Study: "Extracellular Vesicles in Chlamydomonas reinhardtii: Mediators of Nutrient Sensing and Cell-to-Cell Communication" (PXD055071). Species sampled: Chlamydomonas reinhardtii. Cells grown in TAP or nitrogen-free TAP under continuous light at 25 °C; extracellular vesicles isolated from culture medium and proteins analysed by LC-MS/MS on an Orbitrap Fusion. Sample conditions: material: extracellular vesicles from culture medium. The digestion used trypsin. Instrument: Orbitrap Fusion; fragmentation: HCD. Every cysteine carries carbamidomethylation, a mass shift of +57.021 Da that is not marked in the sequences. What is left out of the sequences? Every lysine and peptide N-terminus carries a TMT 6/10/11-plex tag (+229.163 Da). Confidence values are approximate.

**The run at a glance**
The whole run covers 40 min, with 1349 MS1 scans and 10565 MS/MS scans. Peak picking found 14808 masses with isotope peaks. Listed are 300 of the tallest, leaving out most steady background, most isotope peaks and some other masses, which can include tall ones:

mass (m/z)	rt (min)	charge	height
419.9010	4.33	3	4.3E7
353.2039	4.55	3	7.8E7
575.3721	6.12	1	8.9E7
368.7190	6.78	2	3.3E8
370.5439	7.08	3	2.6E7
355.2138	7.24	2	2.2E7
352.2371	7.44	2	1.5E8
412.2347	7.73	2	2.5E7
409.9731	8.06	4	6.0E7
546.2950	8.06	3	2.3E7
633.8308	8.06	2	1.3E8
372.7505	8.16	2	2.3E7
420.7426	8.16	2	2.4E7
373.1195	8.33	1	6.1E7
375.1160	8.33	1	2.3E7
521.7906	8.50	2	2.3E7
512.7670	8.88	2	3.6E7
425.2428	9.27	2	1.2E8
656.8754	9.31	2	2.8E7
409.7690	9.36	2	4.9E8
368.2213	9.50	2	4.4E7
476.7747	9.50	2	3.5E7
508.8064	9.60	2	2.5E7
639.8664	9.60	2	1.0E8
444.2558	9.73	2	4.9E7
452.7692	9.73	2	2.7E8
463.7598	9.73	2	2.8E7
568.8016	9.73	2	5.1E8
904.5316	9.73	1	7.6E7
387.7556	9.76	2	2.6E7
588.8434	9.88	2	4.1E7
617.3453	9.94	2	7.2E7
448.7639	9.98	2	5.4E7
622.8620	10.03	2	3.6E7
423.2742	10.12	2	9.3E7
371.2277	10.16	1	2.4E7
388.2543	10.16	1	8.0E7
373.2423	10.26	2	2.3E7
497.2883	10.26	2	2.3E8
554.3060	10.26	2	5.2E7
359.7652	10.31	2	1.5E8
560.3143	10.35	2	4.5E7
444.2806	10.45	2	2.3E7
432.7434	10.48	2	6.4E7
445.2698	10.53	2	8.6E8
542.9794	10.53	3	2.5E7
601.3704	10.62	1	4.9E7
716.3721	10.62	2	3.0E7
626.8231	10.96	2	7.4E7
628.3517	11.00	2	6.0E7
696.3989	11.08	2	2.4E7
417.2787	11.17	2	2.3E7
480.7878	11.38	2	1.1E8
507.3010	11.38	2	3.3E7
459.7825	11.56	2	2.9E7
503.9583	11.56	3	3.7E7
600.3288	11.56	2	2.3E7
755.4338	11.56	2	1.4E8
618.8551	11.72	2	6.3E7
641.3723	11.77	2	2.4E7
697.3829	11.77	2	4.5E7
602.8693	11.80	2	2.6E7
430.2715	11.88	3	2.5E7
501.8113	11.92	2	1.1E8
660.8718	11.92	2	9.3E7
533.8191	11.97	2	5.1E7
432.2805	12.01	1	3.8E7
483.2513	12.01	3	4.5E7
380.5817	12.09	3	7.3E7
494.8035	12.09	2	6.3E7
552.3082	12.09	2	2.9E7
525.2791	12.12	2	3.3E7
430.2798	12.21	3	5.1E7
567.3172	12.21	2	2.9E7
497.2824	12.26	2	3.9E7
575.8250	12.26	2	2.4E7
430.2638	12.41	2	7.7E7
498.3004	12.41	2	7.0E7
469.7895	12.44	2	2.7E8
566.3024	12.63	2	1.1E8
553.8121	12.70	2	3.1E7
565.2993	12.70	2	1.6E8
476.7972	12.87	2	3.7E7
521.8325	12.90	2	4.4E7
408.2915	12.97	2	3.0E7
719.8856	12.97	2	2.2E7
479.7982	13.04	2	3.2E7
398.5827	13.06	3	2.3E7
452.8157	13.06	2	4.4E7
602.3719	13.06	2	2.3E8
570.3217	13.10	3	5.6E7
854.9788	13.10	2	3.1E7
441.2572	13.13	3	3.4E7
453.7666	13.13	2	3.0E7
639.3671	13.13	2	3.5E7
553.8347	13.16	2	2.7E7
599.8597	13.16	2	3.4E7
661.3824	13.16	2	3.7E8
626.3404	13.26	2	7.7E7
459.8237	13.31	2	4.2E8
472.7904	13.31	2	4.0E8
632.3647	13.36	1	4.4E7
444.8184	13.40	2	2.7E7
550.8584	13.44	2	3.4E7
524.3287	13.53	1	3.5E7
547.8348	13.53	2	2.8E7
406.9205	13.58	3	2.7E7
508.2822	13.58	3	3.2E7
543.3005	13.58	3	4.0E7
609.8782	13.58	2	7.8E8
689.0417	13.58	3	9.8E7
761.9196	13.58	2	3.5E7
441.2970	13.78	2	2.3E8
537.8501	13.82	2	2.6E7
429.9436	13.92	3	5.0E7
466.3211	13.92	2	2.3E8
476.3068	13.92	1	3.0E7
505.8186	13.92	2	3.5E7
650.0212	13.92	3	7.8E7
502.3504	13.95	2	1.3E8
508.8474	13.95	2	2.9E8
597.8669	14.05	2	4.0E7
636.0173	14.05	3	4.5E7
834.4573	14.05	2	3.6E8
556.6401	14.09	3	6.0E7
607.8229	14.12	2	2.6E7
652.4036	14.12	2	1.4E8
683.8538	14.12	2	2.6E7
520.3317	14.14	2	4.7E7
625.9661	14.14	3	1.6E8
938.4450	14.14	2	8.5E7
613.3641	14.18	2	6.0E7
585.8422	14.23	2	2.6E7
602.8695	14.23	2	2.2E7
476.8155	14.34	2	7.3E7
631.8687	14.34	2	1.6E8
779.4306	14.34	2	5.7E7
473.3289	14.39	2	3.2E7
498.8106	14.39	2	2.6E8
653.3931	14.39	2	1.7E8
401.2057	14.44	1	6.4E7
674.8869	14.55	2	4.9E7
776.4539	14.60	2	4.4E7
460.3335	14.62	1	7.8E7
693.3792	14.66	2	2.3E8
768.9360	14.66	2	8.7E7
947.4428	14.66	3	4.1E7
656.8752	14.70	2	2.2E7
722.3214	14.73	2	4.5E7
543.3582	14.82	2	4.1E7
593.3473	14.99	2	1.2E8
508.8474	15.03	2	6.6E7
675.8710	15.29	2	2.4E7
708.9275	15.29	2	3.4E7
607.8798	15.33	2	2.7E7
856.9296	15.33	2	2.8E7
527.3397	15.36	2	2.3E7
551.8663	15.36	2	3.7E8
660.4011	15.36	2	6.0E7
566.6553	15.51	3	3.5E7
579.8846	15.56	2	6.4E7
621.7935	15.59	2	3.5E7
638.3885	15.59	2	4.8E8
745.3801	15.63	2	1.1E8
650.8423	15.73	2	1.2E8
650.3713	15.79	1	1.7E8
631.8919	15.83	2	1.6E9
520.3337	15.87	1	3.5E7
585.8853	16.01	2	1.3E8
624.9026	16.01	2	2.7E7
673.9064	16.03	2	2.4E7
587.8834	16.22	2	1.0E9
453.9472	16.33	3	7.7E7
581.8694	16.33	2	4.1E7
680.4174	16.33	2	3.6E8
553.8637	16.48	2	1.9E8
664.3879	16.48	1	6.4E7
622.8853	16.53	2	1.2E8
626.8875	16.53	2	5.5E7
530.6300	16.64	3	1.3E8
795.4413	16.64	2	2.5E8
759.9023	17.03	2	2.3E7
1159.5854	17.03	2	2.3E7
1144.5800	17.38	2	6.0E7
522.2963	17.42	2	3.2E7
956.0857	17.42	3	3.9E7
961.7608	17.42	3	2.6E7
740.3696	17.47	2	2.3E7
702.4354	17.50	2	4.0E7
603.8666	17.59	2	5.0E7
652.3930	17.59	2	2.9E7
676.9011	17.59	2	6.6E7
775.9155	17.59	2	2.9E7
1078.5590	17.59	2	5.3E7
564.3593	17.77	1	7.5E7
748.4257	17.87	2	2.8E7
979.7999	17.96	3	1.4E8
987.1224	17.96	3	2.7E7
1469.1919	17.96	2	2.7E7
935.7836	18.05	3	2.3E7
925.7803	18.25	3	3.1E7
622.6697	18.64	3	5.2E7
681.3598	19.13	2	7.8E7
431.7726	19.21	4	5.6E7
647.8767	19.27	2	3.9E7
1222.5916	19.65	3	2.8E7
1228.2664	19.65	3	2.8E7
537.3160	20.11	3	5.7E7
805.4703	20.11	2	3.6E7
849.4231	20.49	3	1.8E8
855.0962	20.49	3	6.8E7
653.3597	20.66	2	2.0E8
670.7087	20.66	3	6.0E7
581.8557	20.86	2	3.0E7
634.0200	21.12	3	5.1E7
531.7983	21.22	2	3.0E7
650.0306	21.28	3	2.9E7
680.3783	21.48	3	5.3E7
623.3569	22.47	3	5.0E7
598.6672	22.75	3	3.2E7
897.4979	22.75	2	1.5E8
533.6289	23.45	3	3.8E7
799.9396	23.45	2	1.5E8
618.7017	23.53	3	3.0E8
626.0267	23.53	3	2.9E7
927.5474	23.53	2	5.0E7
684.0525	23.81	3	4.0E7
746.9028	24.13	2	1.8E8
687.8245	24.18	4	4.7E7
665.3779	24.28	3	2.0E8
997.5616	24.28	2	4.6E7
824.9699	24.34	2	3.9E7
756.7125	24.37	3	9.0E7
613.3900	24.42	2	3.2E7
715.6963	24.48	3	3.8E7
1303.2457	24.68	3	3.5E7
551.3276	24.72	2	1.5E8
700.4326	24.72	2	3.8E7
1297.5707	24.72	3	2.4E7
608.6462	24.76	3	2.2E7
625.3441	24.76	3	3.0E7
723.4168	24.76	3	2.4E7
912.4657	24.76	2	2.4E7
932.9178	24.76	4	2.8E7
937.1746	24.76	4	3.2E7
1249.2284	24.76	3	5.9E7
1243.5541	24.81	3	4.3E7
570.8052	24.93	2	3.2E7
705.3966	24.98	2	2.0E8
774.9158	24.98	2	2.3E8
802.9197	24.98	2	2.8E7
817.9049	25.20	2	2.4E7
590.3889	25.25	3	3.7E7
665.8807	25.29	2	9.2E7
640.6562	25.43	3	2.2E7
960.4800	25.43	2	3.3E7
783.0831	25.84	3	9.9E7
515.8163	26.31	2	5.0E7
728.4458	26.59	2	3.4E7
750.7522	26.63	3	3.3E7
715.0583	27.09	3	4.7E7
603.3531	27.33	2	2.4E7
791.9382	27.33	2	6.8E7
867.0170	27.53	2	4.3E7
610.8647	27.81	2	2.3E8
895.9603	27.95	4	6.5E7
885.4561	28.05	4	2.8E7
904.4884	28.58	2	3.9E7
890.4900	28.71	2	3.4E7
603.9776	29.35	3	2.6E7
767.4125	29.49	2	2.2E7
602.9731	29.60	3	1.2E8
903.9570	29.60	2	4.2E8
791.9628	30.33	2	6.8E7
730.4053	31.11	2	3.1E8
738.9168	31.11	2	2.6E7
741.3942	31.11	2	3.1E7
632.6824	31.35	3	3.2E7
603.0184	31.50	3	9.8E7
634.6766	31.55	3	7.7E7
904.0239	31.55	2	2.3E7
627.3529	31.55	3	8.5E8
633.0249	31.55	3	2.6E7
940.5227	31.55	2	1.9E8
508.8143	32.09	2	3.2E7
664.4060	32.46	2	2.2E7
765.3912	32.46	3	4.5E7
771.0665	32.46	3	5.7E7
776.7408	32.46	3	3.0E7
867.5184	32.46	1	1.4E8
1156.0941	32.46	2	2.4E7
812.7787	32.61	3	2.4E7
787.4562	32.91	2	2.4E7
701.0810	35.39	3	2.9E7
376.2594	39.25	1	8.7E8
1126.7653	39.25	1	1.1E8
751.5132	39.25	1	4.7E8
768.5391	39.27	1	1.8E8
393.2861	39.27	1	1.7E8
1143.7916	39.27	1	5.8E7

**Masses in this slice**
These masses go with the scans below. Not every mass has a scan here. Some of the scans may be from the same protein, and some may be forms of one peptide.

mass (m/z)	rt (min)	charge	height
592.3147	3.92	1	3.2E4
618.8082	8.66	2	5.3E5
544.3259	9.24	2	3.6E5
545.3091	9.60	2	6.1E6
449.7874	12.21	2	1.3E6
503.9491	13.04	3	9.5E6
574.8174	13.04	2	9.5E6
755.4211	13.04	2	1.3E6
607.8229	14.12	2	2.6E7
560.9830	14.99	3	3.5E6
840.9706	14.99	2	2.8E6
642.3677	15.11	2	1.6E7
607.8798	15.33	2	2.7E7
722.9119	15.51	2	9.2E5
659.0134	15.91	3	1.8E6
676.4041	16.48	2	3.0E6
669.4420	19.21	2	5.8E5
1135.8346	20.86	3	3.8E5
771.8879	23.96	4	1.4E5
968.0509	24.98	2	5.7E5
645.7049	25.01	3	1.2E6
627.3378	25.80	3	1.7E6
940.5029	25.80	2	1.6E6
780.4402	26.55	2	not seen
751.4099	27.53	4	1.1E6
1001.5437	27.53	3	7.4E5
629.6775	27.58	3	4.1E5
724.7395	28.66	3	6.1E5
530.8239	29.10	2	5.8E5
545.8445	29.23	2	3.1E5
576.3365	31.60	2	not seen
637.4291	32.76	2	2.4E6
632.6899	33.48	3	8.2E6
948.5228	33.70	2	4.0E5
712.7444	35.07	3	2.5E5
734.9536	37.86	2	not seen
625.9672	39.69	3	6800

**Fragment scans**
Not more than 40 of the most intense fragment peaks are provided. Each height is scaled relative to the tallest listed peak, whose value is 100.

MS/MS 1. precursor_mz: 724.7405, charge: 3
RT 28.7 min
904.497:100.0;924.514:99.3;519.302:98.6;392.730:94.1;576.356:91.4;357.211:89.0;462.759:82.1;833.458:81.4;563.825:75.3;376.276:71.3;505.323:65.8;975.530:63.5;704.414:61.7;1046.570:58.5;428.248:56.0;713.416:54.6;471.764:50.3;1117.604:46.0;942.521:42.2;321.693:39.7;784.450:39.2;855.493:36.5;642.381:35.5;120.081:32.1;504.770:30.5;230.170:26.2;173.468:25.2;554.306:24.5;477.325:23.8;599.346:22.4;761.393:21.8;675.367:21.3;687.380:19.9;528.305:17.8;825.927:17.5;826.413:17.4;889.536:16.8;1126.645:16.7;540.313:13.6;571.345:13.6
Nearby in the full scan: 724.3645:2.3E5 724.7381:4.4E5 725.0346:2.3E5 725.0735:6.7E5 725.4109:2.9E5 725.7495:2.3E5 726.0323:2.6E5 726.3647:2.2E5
Peaks accounted for:
376.28: y1 +K
505.32: y2 +E
576.36: y3 +A
704.41: y4 +Q
833.46: y5 +E
904.50: y6 +A
975.53: y7 +A
1046.57: y8 +A
1117.60: y9 +A
571.35: b4
642.38: b5 +A
713.42: b6 +A
784.45: b7 +A
855.49: b8 +A
942.52: b9 +S
1126.65: b11 +IA
924.51: b9-H2O
230.17: tag ion
Match: AAQAAAAASIAAAAEQAEK
Confidence in the match: very high
Runners-up: none
From: Uncharacterized protein (CHLRE_12g525150v5, A0A2K3D4C3)

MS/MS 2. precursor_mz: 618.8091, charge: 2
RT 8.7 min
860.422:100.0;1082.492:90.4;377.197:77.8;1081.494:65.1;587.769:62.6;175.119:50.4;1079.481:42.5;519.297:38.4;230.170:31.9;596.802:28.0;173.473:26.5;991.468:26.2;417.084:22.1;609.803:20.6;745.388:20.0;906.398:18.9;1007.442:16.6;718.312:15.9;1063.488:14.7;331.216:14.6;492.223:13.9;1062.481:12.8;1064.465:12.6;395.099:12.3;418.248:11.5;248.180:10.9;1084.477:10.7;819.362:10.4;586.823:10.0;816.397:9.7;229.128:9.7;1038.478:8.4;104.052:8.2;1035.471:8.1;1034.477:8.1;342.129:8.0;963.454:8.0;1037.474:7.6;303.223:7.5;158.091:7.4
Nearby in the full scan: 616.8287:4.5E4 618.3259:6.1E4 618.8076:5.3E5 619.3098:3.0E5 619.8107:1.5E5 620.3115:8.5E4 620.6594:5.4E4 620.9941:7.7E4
Peaks accounted for:
175.12: y1 +R
377.20: y3 +MA
492.22: y4 +D
718.31: y6 +PE
819.36: y7 +T
906.40: y8 +S
331.22: b1 +T
418.25: b2 +S
519.30: b3 +T
745.39: b5 +PE
860.42: b6 +D
991.47: b7 +M
1062.48: b8 +A
158.09: y1-NH3
229.13: y2-NH3
303.22: a1
609.80: prec-H2O(2+)
342.13: internal PED
104.05: imm M
230.17: tag ion
1063.49: b8 isotope
Match: TSTPEDMAR
Confidence in the match: very high
Runners-up: none
From: MIR domain-containing protein (CHLRE_16g665450v5, A0A2K3CTW4)

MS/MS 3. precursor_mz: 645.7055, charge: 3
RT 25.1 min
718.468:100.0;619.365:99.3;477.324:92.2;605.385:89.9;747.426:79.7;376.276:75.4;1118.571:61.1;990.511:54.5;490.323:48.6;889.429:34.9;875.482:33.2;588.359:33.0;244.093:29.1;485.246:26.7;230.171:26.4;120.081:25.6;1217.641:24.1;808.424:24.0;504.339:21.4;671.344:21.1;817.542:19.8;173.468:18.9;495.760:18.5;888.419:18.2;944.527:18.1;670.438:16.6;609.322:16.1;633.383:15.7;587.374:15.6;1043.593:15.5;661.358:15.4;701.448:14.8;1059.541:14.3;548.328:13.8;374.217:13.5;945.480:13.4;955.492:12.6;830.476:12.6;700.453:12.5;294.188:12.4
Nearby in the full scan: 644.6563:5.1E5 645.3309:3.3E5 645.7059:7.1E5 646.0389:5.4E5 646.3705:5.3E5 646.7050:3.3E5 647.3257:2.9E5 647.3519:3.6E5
Peaks accounted for:
376.28: y1 +K
477.32: y2 +T
605.39: y3 +Q
718.47: y4 +L
817.54: y5 +V
490.32: b2 +FL
619.37: b3 +E
747.43: b4 +Q
875.48: b5 +Q
990.51: b6 +N[+0.9840]
1118.57: b7 +Q
1217.64: b8 +V
587.37: y3-H2O
588.36: y3-NH3
294.19: y3-H2O(2+)
700.45: y4-H2O
701.45: y4-NH3
1043.59: y7-NH3
244.09: internal QN[+0.9840]
120.08: imm F
230.17: tag ion
Match: FLEQQN[+0.9840]QVLQTK
Confidence in the match: very high
Runners-up: none
From: Keratin, type II cytoskeletal 1 (KRT1, P04264, Homo sapiens) (or a close relative), a common contaminant

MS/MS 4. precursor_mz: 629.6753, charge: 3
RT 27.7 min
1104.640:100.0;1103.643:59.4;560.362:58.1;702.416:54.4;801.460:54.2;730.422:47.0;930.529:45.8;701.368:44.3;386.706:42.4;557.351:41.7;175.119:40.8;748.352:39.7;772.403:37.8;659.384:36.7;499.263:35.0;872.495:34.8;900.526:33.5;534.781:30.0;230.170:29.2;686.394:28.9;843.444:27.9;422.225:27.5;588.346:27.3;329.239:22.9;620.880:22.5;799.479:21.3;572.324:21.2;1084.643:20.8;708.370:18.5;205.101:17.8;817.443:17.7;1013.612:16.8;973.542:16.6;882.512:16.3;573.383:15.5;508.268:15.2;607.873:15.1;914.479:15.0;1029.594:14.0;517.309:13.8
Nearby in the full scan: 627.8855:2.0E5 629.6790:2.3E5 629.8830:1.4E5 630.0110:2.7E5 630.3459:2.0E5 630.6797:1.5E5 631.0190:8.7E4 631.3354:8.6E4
Peaks accounted for:
175.12: y1 +R
517.31: y5
588.35: y6 +A
659.38: y7 +A
730.42: y8 +A
801.46: y9 +A
872.50: y10 +A
973.54: y11 +T
572.32: b4
701.37: b5 +E
772.40: b6 +A
843.44: b7 +A
914.48: b8 +A
230.17: tag ion
Match: AAAEEAAATAAAAATVAAR
Confidence in the match: very high
Runners-up: none
From: Uncharacterized protein (CHLRE_12g525150v5, A0A2K3D4C3)

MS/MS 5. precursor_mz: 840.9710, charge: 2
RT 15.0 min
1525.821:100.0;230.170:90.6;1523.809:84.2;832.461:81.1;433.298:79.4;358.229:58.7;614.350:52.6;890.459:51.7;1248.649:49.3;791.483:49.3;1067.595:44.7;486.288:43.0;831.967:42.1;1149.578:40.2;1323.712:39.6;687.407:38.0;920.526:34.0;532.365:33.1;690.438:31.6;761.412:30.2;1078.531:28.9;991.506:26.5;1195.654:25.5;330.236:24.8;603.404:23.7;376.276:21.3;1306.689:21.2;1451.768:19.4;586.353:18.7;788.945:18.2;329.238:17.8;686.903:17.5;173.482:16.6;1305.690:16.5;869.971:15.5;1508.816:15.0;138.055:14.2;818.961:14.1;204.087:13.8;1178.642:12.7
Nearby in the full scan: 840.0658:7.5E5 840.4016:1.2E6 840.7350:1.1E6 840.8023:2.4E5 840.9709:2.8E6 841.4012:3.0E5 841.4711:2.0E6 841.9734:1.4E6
Peaks accounted for:
376.28: y1 +K
433.30: y2 +G
532.37: y3 +V
603.40: y4 +A
690.44: y5 +S
791.48: y6 +T
920.53: y7 +E
1067.60: y8 +F
1195.65: y9 +Q
1323.71: y10 +Q
358.23: b1 +Q
486.29: b2 +Q
614.35: b3 +Q
761.41: b4 +F
890.46: b5 +E
991.51: b6 +T
1078.53: b7 +S
1149.58: b8 +A
1248.65: b9 +V
1306.69: y10-NH3
330.24: a1
586.35: a3
831.97: prec-H2O(2+)
832.46: prec-NH3(2+)
230.17: tag ion
Match: QQQFETSAVGK
Confidence in the match: very high
Runners-up: none
From: Uncharacterized protein (CHLRE_02g092650v5, A8I9E5)

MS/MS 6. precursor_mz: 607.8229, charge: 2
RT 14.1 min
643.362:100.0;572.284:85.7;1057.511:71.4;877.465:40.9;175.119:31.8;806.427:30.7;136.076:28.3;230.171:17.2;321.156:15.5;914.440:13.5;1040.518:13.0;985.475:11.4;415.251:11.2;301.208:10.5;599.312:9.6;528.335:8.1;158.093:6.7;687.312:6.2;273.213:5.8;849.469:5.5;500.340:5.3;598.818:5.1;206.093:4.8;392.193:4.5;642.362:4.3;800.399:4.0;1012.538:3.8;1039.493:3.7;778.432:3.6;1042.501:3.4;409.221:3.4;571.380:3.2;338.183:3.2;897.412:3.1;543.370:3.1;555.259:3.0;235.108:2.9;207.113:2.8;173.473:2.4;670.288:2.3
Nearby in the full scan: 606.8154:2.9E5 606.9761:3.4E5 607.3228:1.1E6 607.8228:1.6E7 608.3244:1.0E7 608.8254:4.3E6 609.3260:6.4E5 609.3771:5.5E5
Peaks accounted for:
175.12: y1 +R
338.18: y2 +Y
409.22: y3 +A
572.28: y4 +Y
687.31: y5 +D
800.40: y6 +I
914.44: y7 +N
301.21: b1 +A
415.25: b2 +N
528.34: b3 +I
643.36: b4 +D
806.43: b5 +Y
877.47: b6 +A
1040.52: b7 +Y
158.09: y1-NH3
321.16: y2-NH3
392.19: y3-NH3
555.26: y4-NH3
670.29: y5-NH3
897.41: y7-NH3
273.21: a1
500.34: a3
778.43: a5
849.47: a6
1012.54: a7
598.82: prec-H2O(2+)
599.31: prec-NH3(2+)
207.11: internal YA-CO
235.11: internal YA
136.08: imm Y
230.17: tag ion
Match: ANIDYAYR
Confidence in the match: very high
Runners-up: none
From: Small ribosomal subunit protein uS3c (rps3, Q08365)

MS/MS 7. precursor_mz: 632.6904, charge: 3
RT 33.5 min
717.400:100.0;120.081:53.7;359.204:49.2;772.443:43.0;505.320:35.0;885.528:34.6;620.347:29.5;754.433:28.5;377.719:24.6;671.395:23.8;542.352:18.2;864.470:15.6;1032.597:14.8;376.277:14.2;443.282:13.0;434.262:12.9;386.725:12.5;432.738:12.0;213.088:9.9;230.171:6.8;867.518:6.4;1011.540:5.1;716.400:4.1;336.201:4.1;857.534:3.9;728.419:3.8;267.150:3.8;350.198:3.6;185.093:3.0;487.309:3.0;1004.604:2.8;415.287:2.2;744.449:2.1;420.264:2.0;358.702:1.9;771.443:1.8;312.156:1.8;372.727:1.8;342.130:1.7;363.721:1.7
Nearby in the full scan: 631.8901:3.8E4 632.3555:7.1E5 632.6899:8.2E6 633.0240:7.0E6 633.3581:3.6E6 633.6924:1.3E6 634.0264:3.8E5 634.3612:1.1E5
Peaks accounted for:
376.28: y1 +K
505.32: y2 +E
620.35: y3 +D
717.40: y4 +P
359.20: y4(2+)
864.47: y5 +F
432.74: y5(2+)
1011.54: y6 +F
443.28: b3 +GGV
542.35: b4 +V
671.40: b5 +E
772.44: b6 +T
885.53: b7 +L
1032.60: b8 +F
487.31: y2-H2O
350.20: y4-H2O(2+)
754.43: b6-H2O
867.52: b7-H2O
415.29: a3
744.45: a6
857.53: a7
1004.60: a8
185.09: internal PD-CO
213.09: internal PD
342.13: internal PDE
120.08: imm F
230.17: tag ion
Match: GGVVETLFFPDEK
Confidence in the match: very high
Runners-up: none
From: Mitochondrial cardiolipin hydrolase (CHLREDRAFT_190403, A8IW99)

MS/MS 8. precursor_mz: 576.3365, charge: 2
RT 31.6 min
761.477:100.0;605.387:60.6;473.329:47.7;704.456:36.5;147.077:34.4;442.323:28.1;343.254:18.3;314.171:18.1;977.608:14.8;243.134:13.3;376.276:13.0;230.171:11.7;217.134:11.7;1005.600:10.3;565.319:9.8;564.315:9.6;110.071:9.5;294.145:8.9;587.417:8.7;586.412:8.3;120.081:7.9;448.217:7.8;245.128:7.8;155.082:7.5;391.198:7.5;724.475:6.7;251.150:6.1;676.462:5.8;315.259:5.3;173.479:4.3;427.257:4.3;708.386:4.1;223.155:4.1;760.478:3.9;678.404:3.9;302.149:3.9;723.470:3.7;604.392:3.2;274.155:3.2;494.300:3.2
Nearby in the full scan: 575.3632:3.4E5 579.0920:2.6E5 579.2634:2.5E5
Peaks accounted for:
147.08: y1 +Q
294.15: y2 +F
391.20: y3 +P
448.22: y4 +G
343.25: b1 +I
442.32: b2 +V
605.39: b3 +Y
704.46: b4 +V
761.48: b5 +G
1005.60: b7 +PF
315.26: a1
676.46: a4
977.61: a7
155.08: internal GP
217.13: internal PF-CO
245.13: internal PF
302.15: internal GPF
120.08: imm F
230.17: tag ion
Match: IVYVGPFQ
Confidence in the match: very high
Runners-up: none
From: Polyadenylate-binding protein (CHLRE_01g039300v5, A0A2K3E7A5)

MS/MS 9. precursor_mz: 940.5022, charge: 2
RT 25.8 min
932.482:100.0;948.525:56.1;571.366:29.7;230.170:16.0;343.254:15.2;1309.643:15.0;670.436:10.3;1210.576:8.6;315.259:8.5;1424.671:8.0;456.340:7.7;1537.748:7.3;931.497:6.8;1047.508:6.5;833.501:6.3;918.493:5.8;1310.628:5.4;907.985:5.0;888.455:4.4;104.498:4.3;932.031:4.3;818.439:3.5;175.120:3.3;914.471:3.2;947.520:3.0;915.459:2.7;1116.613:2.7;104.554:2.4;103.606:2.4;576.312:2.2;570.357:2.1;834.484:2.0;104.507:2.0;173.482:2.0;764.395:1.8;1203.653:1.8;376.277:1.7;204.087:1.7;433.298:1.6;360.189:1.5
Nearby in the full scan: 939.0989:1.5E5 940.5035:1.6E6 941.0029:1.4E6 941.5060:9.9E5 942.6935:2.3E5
Peaks accounted for:
175.12: y1 +R
576.31: y6
764.40: y8 +ST
932.48: y10 +PA
1047.51: y11 +D
1210.58: y12 +Y
1309.64: y13 +V
1424.67: y14 +D
1537.75: y15 +L
343.25: b1 +I
456.34: b2 +L
571.37: b3 +D
670.44: b4 +V
833.50: b5 +Y
948.53: b6 +D
1116.61: b8 +PA
1203.65: b9 +S
360.19: y3-NH3
914.47: y10-H2O
915.46: y10-NH3
315.26: a1
931.50: prec-H2O(2+)
230.17: tag ion
Match: ILDVYDPASTGAATTR
Confidence in the match: very high
Runners-up: none
From: Peptidase S8/S53 domain-containing protein (CHLRE_16g685250v5, A0A2K3CUS3)

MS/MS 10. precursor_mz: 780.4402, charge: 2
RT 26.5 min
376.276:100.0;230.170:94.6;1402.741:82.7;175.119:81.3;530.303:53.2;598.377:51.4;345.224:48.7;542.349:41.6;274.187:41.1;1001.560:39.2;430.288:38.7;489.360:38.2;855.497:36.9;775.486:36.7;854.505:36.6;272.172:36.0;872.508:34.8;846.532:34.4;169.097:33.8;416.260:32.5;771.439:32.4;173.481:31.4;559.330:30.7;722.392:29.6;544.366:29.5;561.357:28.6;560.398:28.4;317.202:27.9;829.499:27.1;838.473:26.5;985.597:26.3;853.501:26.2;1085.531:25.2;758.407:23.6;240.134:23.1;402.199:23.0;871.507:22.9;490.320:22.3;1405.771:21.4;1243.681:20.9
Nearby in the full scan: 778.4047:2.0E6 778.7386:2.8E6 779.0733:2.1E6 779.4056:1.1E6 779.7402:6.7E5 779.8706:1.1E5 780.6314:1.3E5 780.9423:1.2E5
Peaks accounted for:
376.28: y1 +K
1001.56: y6
1243.68: y8 +LE
317.20: b1 +S
430.29: b2 +L
559.33: b3 +E
722.39: b4 +Y
1085.53: b7 +FSE
771.44: prec-H2O(2+)
230.17: tag ion
Match: SLEYFSEVK
Confidence in the match: very high
Runners-up: none
From: thioredoxin-dependent peroxiredoxin (CHLRE_17g743897v5, A0A2K3CRX7)

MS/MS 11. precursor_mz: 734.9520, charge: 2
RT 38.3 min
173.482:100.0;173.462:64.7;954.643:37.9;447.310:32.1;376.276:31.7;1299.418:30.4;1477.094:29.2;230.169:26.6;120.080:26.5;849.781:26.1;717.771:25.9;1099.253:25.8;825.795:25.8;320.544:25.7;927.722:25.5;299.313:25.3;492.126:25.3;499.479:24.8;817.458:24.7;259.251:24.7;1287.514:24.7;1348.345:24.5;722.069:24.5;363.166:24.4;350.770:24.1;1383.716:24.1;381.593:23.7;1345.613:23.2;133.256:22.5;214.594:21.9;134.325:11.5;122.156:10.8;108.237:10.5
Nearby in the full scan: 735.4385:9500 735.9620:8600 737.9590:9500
Peaks accounted for: -
Match: unassigned

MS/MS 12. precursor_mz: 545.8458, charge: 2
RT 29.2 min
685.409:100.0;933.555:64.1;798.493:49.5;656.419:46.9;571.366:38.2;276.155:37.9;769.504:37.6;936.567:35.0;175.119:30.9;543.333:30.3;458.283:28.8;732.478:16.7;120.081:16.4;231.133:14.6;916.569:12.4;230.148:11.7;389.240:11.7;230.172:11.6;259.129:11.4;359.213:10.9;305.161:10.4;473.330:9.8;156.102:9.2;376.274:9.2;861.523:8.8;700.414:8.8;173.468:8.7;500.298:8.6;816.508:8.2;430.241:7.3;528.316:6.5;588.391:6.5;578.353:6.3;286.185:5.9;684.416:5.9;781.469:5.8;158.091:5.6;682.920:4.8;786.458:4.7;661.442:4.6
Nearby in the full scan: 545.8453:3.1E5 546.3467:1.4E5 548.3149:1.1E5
Peaks accounted for:
175.12: y1 +R
661.44: y5
732.48: y6 +A
359.21: b1 +E
543.33: b3 +AL
656.42: b4 +I
769.50: b5 +L
916.57: b6 +F
158.09: y1-NH3
305.16: y2-NH3
120.08: imm F
230.17: tag ion
Match: EALILFR
Confidence in the match: high
Runners-up: none
From: Protein kinase domain-containing protein (CHLRE_01g031300v5, A0A2K3E6V5)

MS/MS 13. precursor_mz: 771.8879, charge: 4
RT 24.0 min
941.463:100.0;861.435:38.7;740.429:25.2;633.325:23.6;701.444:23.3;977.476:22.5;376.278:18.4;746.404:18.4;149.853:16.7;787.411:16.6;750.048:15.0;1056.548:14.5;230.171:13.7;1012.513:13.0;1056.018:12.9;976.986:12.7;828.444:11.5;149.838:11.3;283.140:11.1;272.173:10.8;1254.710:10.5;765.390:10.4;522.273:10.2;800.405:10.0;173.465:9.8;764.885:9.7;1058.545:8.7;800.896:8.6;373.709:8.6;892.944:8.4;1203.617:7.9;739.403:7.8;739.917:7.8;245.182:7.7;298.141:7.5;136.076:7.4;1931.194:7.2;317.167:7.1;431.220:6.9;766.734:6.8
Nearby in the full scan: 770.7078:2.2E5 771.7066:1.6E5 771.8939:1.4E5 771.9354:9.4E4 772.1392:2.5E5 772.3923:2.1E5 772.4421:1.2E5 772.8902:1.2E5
Peaks accounted for:
272.17: y2 +PR
787.41: y8
1058.55: y11 +VGD
764.89: y17(2+)
800.41: y18(2+) +A
892.94: y20(2+) +GQ
941.46: y21(2+) +P
976.99: y22(2+) +A
1012.51: y23(2+) +A
1056.02: y24(2+) +S
633.33: b4
746.40: b5 +L
861.44: b6 +D
1203.62: b10
283.14: internal PGQ
230.17: tag ion
765.39: y17(2+) isotope
Match: M[+15.9949]NAALDLSAAPGQAAAAAADVGDGGSTGRPR
Confidence in the match: high
Runners-up: none
From: Phosphodiesterase (CHLRE_02g143350v5, A0A2K3E413)

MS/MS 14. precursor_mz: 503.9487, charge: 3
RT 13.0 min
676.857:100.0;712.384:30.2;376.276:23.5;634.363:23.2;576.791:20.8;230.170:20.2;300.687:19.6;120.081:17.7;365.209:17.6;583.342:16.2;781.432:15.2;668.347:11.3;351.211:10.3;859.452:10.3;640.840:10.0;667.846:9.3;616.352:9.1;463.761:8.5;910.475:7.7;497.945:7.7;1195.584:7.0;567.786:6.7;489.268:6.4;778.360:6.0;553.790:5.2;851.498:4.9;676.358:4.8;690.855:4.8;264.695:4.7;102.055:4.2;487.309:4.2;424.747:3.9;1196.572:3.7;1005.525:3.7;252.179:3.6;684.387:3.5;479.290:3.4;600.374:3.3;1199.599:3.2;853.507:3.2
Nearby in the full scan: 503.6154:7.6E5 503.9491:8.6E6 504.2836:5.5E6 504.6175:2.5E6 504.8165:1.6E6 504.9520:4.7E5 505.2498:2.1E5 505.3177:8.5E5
Peaks accounted for:
376.28: y1 +K
634.36: y3 +EE
781.43: y4 +F
910.48: y5 +E
600.37: b3 +VRD
300.69: b3(2+)
365.21: b4(2+) +E
1005.53: b6 +FE
567.79: b7(2+) +E
487.31: y2-H2O
616.35: y3-H2O
583.34: b3-NH3
712.38: b4-NH3
859.45: b5-NH3
497.95: prec-H2O(3+)
102.06: imm E
120.08: imm F
230.17: tag ion
Match: VRDEFEEK
Confidence in the match: high
Runners-up: none
From: Uncharacterized protein (CHLRE_04g225900v5, A8IT75)

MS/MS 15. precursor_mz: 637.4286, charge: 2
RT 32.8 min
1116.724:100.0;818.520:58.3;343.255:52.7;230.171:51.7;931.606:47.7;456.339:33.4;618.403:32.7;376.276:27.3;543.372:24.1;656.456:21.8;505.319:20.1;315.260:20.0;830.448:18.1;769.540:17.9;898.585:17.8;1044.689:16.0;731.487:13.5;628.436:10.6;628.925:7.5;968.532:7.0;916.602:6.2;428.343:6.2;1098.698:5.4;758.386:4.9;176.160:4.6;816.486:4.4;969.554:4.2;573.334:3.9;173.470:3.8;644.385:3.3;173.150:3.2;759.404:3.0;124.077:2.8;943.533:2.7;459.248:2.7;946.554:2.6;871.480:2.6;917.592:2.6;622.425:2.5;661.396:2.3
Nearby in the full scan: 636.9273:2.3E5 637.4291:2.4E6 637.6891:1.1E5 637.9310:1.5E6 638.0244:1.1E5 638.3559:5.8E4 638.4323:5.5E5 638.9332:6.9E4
Peaks accounted for:
376.28: y1 +K
505.32: y2 +E
618.40: y3 +L
731.49: y4 +I
818.52: y5 +S
931.61: y6 +I
343.26: b1 +L
456.34: b2 +I
543.37: b3 +S
656.46: b4 +I
769.54: b5 +L
898.59: b6 +E
315.26: a1
428.34: a2
230.17: tag ion
Match: LISILEK
Confidence in the match: very high
Runners-up: none
From: Small ribosomal subunit protein uS3c (rps3, Q08365)

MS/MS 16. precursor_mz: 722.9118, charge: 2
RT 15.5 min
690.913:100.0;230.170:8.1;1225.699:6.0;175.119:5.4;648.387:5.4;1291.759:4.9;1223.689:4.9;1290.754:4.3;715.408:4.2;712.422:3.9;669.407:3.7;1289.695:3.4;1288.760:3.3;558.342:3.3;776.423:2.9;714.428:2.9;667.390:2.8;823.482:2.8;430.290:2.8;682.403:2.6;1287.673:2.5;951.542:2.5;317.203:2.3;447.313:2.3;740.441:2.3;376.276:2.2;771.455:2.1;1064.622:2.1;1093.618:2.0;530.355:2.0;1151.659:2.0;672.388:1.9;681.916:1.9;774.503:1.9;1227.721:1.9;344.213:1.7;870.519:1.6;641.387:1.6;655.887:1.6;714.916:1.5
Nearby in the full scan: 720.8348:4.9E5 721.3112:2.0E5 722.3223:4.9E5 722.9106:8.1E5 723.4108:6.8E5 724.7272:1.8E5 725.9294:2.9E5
Peaks accounted for:
175.12: y1 +R
669.41: y6
740.44: y7 +A
317.20: b1 +S
430.29: b2 +L
558.34: b3 +Q
776.42: b5 +M[+15.9949]A
823.48: y8-CH4SO
951.54: y9-CH4SO
1064.62: y10-CH4SO
641.39: b4-CH4SO
712.42: b5-CH4SO
1093.62: b9-CH4SO
530.36: a3
690.91: prec-CH4SO(2+)
230.17: tag ion
Match: SLQM[+15.9949]APQGVIR
Confidence in the match: high
Runners-up: none
From: Phosphodiesterase (CHLRE_02g143350v5, A0A2K3E413)

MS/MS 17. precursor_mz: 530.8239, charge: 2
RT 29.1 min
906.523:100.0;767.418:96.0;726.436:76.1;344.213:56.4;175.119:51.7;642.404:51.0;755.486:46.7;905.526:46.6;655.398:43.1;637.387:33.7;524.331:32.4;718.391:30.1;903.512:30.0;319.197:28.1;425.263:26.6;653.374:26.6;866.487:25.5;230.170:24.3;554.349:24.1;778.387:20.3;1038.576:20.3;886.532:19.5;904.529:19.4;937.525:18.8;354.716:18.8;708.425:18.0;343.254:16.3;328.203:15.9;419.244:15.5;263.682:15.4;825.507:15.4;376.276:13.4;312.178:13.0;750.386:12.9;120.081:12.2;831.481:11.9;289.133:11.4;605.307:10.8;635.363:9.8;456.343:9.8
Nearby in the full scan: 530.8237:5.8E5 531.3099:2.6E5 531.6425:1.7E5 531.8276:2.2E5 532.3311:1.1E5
Peaks accounted for:
175.12: y1 +R
419.24: y3 +LM
605.31: y5 +GE
718.39: y6 +L
343.25: b1 +L
456.34: b2 +L
642.40: b4 +GE
755.49: b5 +L
886.53: b6 +M
289.13: y2-NH3
230.17: tag ion
Match: LLGELMR
Confidence in the match: high
Runners-up: none
From: MIR domain-containing protein (CHLRE_16g665450v5, A0A2K3CTW4)

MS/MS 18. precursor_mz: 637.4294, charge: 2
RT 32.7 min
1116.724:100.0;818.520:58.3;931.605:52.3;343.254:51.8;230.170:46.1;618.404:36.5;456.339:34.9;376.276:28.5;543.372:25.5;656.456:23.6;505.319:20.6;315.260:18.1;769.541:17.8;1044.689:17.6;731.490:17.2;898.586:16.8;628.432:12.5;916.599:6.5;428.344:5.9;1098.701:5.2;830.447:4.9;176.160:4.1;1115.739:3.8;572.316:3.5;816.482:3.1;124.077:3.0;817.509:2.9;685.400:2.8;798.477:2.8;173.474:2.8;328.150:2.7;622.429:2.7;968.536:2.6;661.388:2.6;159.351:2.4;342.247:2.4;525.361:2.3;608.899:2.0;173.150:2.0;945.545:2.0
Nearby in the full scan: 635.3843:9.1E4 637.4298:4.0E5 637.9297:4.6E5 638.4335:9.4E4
The same precursor as scan 15 and at about the same time. Recurring here: that scan's b5, b6, y1, y2, y3, y4, y5 and y6.
Peaks accounted for:
376.28: y1 +K
505.32: y2 +E
618.40: y3 +L
731.49: y4 +I
818.52: y5 +S
931.61: y6 +I
343.25: b1 +L
456.34: b2 +I
543.37: b3 +S
656.46: b4 +I
769.54: b5 +L
898.59: b6 +E
525.36: b3-H2O
315.26: a1
428.34: a2
230.17: tag ion
Match: LISILEK
Confidence in the match: very high
Runners-up: none
From: Small ribosomal subunit protein uS3c (rps3, Q08365)

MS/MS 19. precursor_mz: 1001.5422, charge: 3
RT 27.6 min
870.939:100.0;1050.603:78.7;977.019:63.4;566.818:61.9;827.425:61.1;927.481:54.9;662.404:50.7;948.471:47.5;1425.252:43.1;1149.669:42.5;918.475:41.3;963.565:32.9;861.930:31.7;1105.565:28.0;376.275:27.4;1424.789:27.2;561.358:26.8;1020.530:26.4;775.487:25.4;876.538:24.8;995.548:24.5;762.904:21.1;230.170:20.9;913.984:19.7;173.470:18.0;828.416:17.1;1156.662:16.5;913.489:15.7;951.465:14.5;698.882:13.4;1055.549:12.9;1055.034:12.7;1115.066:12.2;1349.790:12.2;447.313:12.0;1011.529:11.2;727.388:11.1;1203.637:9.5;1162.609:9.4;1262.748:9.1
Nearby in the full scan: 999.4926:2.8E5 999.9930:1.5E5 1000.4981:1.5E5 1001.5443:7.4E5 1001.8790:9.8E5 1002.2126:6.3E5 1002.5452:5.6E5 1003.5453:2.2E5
Peaks accounted for:
376.28: y1 +K
447.31: y2 +A
561.36: y3 +N
662.40: y4 +T
775.49: y5 +L
876.54: y6 +T
963.57: y7 +S
1050.60: y8 +S
1149.67: y9 +V
1262.75: y10 +I
1349.79: y11 +S
566.82: b6(2+)
698.88: b8(2+) +YT
727.39: b9(2+) +G
762.90: b10(2+) +A
827.43: b11(2+) +E
870.94: b12(2+) +S
927.48: b13(2+) +I
977.02: b14(2+) +V
1020.53: b15(2+) +S
861.93: b12-H2O(2+)
918.48: b13-H2O(2+)
1011.53: b15-H2O(2+)
1055.03: b16-H2O(2+)
1055.55: b16-NH3(2+)
1105.57: b17-H2O(2+)
1162.61: b18-NH3(2+)
995.55: prec-H2O(3+)
230.17: tag ion
Match: ATEKEDYTGAESIVSSTLTNAK
Confidence in the match: very high
Runners-up: none
From: MIR domain-containing protein (CHLRE_16g665450v5, A0A2K3CTW4)

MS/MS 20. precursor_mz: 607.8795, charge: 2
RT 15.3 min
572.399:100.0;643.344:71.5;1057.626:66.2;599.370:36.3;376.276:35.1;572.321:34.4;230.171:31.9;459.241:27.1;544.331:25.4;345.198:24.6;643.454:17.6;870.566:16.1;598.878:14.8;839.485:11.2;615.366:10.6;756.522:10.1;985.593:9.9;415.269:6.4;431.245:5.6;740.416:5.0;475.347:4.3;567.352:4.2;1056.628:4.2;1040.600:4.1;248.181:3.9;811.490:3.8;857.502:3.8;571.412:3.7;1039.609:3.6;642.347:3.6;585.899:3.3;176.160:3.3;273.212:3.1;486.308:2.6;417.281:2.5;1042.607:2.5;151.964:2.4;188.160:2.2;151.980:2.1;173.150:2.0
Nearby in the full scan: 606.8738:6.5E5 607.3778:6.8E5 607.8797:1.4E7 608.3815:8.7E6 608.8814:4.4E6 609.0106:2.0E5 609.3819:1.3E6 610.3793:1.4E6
Peaks accounted for:
376.28: y1 +K
475.35: y2 +V
572.40: y3 +P
756.52: y5 +LA
870.57: y6 +N
345.20: b1 +D
459.24: b2 +N
572.32: b3 +L
740.42: b5 +AP
839.49: b6 +V
431.25: a2
544.33: a3
811.49: a6
598.88: prec-H2O(2+)
599.37: prec-NH3(2+)
230.17: tag ion
Match: DNLAPVK
Confidence in the match: very high
Runners-up: none
From: Small ribosomal subunit protein uS3c (rps3, Q08365)

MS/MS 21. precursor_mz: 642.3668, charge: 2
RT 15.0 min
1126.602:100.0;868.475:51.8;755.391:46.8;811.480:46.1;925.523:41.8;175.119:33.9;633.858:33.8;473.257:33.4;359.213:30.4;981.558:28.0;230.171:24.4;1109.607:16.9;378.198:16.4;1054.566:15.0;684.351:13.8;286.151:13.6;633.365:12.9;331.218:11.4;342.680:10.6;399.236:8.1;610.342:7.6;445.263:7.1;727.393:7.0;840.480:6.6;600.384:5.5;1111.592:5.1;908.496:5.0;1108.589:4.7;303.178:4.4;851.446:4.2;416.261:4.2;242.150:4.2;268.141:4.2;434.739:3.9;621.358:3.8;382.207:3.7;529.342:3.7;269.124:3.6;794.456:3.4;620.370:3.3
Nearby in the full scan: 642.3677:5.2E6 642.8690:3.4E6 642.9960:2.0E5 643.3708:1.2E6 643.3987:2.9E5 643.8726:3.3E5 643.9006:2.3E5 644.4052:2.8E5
Peaks accounted for:
175.12: y1 +R
303.18: y2 +Q
416.26: y3 +L
529.34: y4 +L
600.38: y5 +A
811.48: y7 +PN
925.52: y8 +N
359.21: b1 +E
473.26: b2 +N
684.35: b4 +PN
755.39: b5 +A
868.48: b6 +L
981.56: b7 +L
286.15: y2-NH3
399.24: y3-NH3
794.46: y7-NH3
908.50: y8-NH3
851.45: b6-NH3
331.22: a1
445.26: a2
727.39: a5
840.48: a6
633.37: prec-H2O(2+)
633.86: prec-NH3(2+)
242.15: internal LQ
230.17: tag ion
Match: ENPNALLQR
Confidence in the match: very high
Runners-up: none
From: Small ribosomal subunit protein uS3c (rps3, Q08365)

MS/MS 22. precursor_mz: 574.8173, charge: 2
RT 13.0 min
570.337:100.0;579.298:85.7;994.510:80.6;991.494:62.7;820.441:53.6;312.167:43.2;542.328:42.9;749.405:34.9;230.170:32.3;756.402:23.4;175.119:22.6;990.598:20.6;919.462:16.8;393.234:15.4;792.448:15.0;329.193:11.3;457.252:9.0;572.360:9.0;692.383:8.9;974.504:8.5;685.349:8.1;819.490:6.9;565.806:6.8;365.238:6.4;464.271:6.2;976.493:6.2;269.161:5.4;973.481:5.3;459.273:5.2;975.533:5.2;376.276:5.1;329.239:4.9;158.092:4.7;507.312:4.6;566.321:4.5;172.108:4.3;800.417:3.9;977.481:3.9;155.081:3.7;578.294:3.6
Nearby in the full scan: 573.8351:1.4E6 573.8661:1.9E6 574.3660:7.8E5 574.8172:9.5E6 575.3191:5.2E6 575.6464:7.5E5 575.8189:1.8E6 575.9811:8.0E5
Peaks accounted for:
175.12: y1 +R
329.19: y3 +PG
457.25: y5 +GA
570.34: y6 +I
756.40: y8 +AD
393.23: b1 +Y
464.27: b2 +A
579.30: b3 +D
692.38: b4 +I
749.41: b5 +G
820.44: b6 +A
158.09: y1-NH3
312.17: y3-NH3
365.24: a1
792.45: a6
565.81: prec-H2O(2+)
155.08: internal PG
230.17: tag ion
Match: YADIGAPGR
Confidence in the match: very high
Runners-up: none
From: Peptidase S8/S53 domain-containing protein (CHLRE_16g685250v5, A0A2K3CUS3)

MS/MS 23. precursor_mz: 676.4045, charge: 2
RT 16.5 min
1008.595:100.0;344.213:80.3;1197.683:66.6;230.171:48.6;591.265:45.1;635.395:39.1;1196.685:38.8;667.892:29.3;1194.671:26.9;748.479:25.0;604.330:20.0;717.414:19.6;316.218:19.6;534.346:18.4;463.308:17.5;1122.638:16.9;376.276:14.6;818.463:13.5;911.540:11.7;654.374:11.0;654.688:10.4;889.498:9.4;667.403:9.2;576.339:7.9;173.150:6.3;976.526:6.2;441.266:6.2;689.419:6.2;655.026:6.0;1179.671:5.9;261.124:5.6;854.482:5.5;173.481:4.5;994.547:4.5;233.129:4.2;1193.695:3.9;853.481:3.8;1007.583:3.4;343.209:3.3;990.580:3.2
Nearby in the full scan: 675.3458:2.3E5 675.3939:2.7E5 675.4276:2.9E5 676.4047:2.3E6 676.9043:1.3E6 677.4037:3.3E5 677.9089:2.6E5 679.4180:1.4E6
Peaks accounted for:
376.28: y1 +K
463.31: y2 +S
534.35: y3 +A
635.40: y4 +T
748.48: y5 +L
911.54: y6 +Y
1008.60: y7 +P
344.21: b1 +N
441.27: b2 +P
604.33: b3 +Y
717.41: b4 +L
818.46: b5 +T
889.50: b6 +A
976.53: b7 +S
990.58: y7-H2O
316.22: a1
576.34: a3
689.42: a4
667.40: prec-H2O(2+)
667.89: prec-NH3(2+)
233.13: internal PY-CO
261.12: internal PY
230.17: tag ion
Match: NPYLTASK
Confidence in the match: very high
Runners-up: none
From: MIR domain-containing protein (CHLRE_16g665450v5, A0A2K3CTW4)

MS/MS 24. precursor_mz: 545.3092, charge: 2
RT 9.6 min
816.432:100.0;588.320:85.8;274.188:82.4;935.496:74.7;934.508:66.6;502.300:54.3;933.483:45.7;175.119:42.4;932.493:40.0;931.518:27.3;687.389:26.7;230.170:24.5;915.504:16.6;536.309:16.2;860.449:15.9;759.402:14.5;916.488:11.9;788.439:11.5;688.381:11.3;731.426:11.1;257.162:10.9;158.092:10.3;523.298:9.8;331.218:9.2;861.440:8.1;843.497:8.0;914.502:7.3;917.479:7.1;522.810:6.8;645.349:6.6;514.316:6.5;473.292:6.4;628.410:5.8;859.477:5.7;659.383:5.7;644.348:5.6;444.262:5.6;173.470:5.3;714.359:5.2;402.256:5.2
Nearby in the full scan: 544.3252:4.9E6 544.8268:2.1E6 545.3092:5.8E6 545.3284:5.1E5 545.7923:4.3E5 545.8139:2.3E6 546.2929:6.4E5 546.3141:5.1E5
Peaks accounted for:
175.12: y1 +R
274.19: y2 +V
502.30: y4 +VE
759.40: y7 +AAD
331.22: b1 +T
402.26: b2 +A
473.29: b3 +A
588.32: b4 +D
687.39: b5 +V
816.43: b6 +E
915.50: b7 +V
158.09: y1-NH3
257.16: y2-NH3
788.44: a6
536.31: prec-H2O(2+)
230.17: tag ion
Match: TAADVEVR
Confidence in the match: very high
Runners-up: none
From: MIR domain-containing protein (CHLRE_16g665450v5, A0A2K3CTW4)

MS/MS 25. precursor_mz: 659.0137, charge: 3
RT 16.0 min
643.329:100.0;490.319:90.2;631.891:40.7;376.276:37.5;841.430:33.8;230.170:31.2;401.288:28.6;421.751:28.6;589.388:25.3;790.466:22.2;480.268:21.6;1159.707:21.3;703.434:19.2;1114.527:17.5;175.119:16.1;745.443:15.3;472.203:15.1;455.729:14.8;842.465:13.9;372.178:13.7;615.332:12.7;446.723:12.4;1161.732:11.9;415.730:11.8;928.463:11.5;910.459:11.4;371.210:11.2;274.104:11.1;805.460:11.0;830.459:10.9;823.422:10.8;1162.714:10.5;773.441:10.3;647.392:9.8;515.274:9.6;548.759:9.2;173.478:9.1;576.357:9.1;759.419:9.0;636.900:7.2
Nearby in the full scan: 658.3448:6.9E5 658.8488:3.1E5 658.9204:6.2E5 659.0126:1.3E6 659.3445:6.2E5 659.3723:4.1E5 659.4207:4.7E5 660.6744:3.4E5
Peaks accounted for:
376.28: y1 +K
490.32: y2 +N
589.39: y3 +V
703.43: y4 +N
790.47: y5 +S
480.27: b2 +SY
643.33: b3 +Y
841.43: b5 +PT
928.46: b6 +S
1114.53: b8 +AD
773.44: y5-NH3
823.42: b5-H2O
910.46: b6-H2O
615.33: a3
274.10: internal SAD
472.20: internal PTSAD
230.17: tag ion
Match: SYYPTSADASNVNK
Confidence in the match: very high
Runners-up: none
From: Uncharacterized protein (CHLRE_06g264350v5, A8HWZ6)

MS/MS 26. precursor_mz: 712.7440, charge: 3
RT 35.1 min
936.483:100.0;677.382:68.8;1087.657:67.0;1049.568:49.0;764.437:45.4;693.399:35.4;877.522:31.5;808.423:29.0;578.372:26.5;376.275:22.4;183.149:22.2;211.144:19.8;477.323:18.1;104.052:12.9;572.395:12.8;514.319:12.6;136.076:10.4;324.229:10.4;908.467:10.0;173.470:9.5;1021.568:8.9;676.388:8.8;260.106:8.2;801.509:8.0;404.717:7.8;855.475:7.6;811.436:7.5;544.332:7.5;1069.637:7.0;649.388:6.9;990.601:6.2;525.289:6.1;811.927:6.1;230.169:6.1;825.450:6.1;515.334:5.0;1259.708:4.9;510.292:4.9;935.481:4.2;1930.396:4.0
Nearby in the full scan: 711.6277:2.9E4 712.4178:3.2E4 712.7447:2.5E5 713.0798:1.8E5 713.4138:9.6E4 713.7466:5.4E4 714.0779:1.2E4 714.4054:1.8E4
Peaks accounted for:
376.28: y1 +K
477.32: y2 +T
578.37: y3 +T
693.40: y4 +D
764.44: y5 +A
877.52: y6 +L
990.60: y7 +I
1087.66: y8 +P
544.33: y8(2+)
514.32: b4
677.38: b5 +Y
808.42: b6 +M
936.48: b7 +Q
1049.57: b8 +I
1259.71: b10 +PI
1069.64: y8-H2O
649.39: a5
1021.57: a8
183.15: internal IP-CO
211.14: internal IP
260.11: internal MQ
324.23: internal IPI
510.29: internal PILAD
104.05: imm M
136.08: imm Y
230.17: tag ion
Match: GGLGYMQIPILADTTK
Confidence in the match: very high
Runners-up: none
From: thioredoxin-dependent peroxiredoxin (CHLRE_17g743897v5, A0A2K3CRX7)

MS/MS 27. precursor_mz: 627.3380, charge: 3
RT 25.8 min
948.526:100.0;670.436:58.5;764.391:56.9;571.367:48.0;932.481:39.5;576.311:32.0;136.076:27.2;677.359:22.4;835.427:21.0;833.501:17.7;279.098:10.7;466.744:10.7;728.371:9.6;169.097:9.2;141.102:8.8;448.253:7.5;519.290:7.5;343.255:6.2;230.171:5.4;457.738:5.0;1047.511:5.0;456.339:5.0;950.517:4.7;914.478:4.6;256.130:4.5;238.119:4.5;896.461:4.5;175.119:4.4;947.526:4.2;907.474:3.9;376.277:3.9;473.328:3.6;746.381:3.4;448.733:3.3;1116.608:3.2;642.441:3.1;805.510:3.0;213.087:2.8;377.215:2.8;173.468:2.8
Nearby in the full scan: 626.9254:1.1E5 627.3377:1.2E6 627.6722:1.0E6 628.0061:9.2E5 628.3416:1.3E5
Same neutral mass as scan 9, in a different charge state and at about the same time. The peaks in common include scan 9's b5, b6, b8, y1, y6, y8, y10 and y11.
Peaks accounted for:
175.12: y1 +R
377.22: y3 +TT
448.25: y4 +A
519.29: y5 +A
576.31: y6 +G
677.36: y7 +T
764.39: y8 +S
835.43: y9 +A
932.48: y10 +P
466.74: y10(2+)
1047.51: y11 +D
343.26: b1 +I
456.34: b2 +L
571.37: b3 +D
670.44: b4 +V
833.50: b5 +Y
948.53: b6 +D
1116.61: b8 +PA
746.38: y8-H2O
914.48: y10-H2O
457.74: y10-H2O(2+)
642.44: a4
141.10: internal PA-CO
169.10: internal PA
213.09: internal DP
238.12: internal PAS-H2O
256.13: internal PAS
279.10: internal YD
136.08: imm Y
230.17: tag ion
Match: ILDVYDPASTGAATTR
Confidence in the match: very high
Runners-up: none
From: Peptidase S8/S53 domain-containing protein (CHLRE_16g685250v5, A0A2K3CUS3)

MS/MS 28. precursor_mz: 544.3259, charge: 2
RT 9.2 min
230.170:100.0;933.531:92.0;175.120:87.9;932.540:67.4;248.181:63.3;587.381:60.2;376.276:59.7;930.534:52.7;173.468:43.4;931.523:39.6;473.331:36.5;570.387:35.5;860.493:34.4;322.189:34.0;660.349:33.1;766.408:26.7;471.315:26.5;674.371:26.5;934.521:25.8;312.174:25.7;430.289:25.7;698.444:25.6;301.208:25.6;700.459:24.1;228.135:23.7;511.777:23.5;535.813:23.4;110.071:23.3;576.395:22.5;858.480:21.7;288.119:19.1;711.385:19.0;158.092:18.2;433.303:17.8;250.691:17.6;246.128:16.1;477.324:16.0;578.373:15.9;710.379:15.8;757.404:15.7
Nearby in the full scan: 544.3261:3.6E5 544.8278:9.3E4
Peaks accounted for:
175.12: y1 +R
301.21: b1 +A
471.32: b3 +LG
570.39: b4 +V
698.44: b5 +Q
158.09: y1-NH3
535.81: prec-NH3(2+)
230.17: tag ion
Match: ALGVQQSR
Confidence in the match: very high
Runners-up: none
From: Cyclin-dependent kinases regulatory subunit (CHLRE_03g180350v5, A8IDD8)

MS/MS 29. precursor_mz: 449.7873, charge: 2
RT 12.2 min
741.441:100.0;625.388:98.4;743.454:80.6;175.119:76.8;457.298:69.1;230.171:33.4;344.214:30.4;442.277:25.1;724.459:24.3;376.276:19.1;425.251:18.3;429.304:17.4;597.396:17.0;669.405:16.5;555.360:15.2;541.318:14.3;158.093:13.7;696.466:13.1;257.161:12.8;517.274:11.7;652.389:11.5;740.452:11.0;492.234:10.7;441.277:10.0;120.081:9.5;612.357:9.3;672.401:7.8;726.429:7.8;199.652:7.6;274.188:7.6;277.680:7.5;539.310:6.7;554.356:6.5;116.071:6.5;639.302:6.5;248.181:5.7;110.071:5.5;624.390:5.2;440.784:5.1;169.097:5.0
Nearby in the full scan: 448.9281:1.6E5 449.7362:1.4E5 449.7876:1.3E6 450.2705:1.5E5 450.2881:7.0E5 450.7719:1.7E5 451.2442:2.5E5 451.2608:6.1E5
Peaks accounted for:
175.12: y1 +R
274.19: y2 +V
442.28: y4 +PA
555.36: y5 +L
344.21: b2 +GG
457.30: b3 +L
554.36: b4 +P
625.39: b5 +A
724.46: b6 +V
158.09: y1-NH3
257.16: y2-NH3
425.25: y4-NH3
429.30: a3
597.40: a5
696.47: a6
440.78: prec-H2O(2+)
441.28: prec-NH3(2+)
169.10: internal PA
230.17: tag ion
Match: GGLPAVR
Confidence in the match: moderate
Runners-up: none
From: DDT domain-containing protein (CHLRE_09g400000v5, A0A2K3DCW4), if the peptide is right

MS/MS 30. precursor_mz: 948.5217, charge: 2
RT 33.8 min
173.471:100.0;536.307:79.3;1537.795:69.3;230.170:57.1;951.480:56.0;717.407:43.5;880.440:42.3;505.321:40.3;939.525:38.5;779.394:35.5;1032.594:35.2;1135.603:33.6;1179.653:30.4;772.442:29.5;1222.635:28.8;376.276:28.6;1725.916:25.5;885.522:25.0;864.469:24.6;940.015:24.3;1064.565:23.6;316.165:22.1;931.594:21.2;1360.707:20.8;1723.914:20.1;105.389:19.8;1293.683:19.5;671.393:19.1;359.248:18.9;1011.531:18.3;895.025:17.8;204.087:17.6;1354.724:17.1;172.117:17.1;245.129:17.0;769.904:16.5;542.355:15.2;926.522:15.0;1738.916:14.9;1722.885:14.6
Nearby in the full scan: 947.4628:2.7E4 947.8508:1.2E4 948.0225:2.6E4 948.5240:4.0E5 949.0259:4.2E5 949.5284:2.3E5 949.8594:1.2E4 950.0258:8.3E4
The same neutral mass as scan 7, at another charge and at about the same time. Shared peaks include scan 7's b6, b7, b8, y1, y2, y4, y5 and y6.
Peaks accounted for:
376.28: y1 +K
505.32: y2 +E
717.41: y4 +PD
864.47: y5 +F
1011.53: y6 +F
1354.72: y9 +ETL
542.36: b4
671.39: b5 +E
772.44: b6 +T
885.52: b7 +L
1032.59: b8 +F
1179.65: b9 +F
359.25: y1-NH3
939.53: prec-H2O(2+)
940.02: prec-NH3(2+)
230.17: tag ion
Match: GGVVETLFFPDEK
Confidence in the match: high
Runners-up: none
From: Mitochondrial cardiolipin hydrolase (CHLREDRAFT_190403, A8IW99)

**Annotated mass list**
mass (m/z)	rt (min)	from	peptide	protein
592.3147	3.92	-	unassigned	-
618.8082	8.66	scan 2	TSTPEDMAR	MIR domain-containing protein (A0A2K3CTW4)
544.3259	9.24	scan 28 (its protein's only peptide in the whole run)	ALGVQQSR	Cyclin-dependent kinases regulatory subunit (A8IDD8) (rests on one peptide)
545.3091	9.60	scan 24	TAADVEVR	MIR domain-containing protein (A0A2K3CTW4)
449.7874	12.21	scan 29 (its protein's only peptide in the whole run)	GGLPAVR (uncertain)	DDT domain-containing protein (A0A2K3DCW4), if the peptide is right (rests on one peptide)
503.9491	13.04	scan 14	VRDEFEEK	Uncharacterized protein (A8IT75)
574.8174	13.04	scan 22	YADIGAPGR	Peptidase S8/S53 domain-containing protein (A0A2K3CUS3)
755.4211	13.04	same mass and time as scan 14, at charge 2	VRDEFEEK	Uncharacterized protein (A8IT75)
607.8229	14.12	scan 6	ANIDYAYR	rps3
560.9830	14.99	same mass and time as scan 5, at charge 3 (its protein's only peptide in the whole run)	QQQFETSAVGK	Uncharacterized protein (A8I9E5) (rests on one peptide)
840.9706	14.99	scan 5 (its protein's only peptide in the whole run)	QQQFETSAVGK	Uncharacterized protein (A8I9E5) (rests on one peptide)
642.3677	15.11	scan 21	ENPNALLQR	rps3
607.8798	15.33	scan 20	DNLAPVK	rps3
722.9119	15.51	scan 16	SLQM[+15.9949]APQGVIR	Phosphodiesterase (A0A2K3E413)
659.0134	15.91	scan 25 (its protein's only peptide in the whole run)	SYYPTSADASNVNK	Uncharacterized protein (A8HWZ6) (rests on one peptide)
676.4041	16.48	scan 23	NPYLTASK	MIR domain-containing protein (A0A2K3CTW4)
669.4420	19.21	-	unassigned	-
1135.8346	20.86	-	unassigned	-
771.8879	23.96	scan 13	M[+15.9949]NAALDLSAAPGQAAAAAADVGDGGSTGRPR	Phosphodiesterase (A0A2K3E413)
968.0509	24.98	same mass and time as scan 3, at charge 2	FLEQQN[+0.9840]QVLQTK	KRT1 of Homo sapiens (or a close relative), a contaminant
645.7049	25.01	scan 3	FLEQQN[+0.9840]QVLQTK	KRT1 of Homo sapiens (or a close relative), a contaminant
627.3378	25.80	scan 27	ILDVYDPASTGAATTR	Peptidase S8/S53 domain-containing protein (A0A2K3CUS3)
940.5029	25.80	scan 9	ILDVYDPASTGAATTR	Peptidase S8/S53 domain-containing protein (A0A2K3CUS3)
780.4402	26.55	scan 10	SLEYFSEVK	thioredoxin-dependent peroxiredoxin (A0A2K3CRX7)
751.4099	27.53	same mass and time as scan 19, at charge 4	ATEKEDYTGAESIVSSTLTNAK	MIR domain-containing protein (A0A2K3CTW4)
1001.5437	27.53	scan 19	ATEKEDYTGAESIVSSTLTNAK	MIR domain-containing protein (A0A2K3CTW4)
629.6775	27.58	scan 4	AAAEEAAATAAAAATVAAR	Uncharacterized protein (A0A2K3D4C3)
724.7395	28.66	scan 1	AAQAAAAASIAAAAEQAEK	Uncharacterized protein (A0A2K3D4C3)
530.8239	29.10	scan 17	LLGELMR	MIR domain-containing protein (A0A2K3CTW4)
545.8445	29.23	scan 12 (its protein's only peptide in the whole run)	EALILFR	Protein kinase domain-containing protein (A0A2K3E6V5) (rests on one peptide)
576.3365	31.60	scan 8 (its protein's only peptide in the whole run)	IVYVGPFQ	Polyadenylate-binding protein (A0A2K3E7A5) (rests on one peptide)
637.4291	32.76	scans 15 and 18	LISILEK	rps3
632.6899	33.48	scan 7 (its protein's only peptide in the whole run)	GGVVETLFFPDEK	CHLREDRAFT_190403 (rests on one peptide)
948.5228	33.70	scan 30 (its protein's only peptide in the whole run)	GGVVETLFFPDEK	CHLREDRAFT_190403 (rests on one peptide)
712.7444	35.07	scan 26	GGLGYMQIPILADTTK	thioredoxin-dependent peroxiredoxin (A0A2K3CRX7)
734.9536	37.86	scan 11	unassigned	-
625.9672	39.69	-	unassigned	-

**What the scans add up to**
- Scans 1 and 4: 2 peptides of Uncharacterized protein (CHLRE_12g525150v5, A0A2K3D4C3). These scans cover residues 194-212 and 341-359 of its 670 residues.
- Scans 2, 17, 19, 23 and 24: 5 peptides of MIR domain-containing protein (CHLRE_16g665450v5, A0A2K3CTW4). These scans cover residues 180-187, 265-272, 989-997, 1328-1334 and 3144-3165 of its 3210 residues.
- Scans 6, 15, 18, 20 and 21: 4 peptides of Small ribosomal subunit protein uS3c (rps3, Q08365). These scans cover residues 270-276, 364-370, 536-544 and 683-690 of its 712 residues.
- Scans 9, 22 and 27: 2 peptides of Peptidase S8/S53 domain-containing protein (CHLRE_16g685250v5, A0A2K3CUS3). These scans cover residues 475-483 and 849-864 of its 1532 residues.
- Scans 10 and 26: 2 peptides of thioredoxin-dependent peroxiredoxin (CHLRE_17g743897v5, A0A2K3CRX7). These scans cover residues 165-180 and 261-269 of its 387 residues.
- Scans 13 and 16: 2 peptides of Phosphodiesterase (CHLRE_02g143350v5, A0A2K3E413). These scans cover residues 152-162 and 653-683 of its 1235 residues.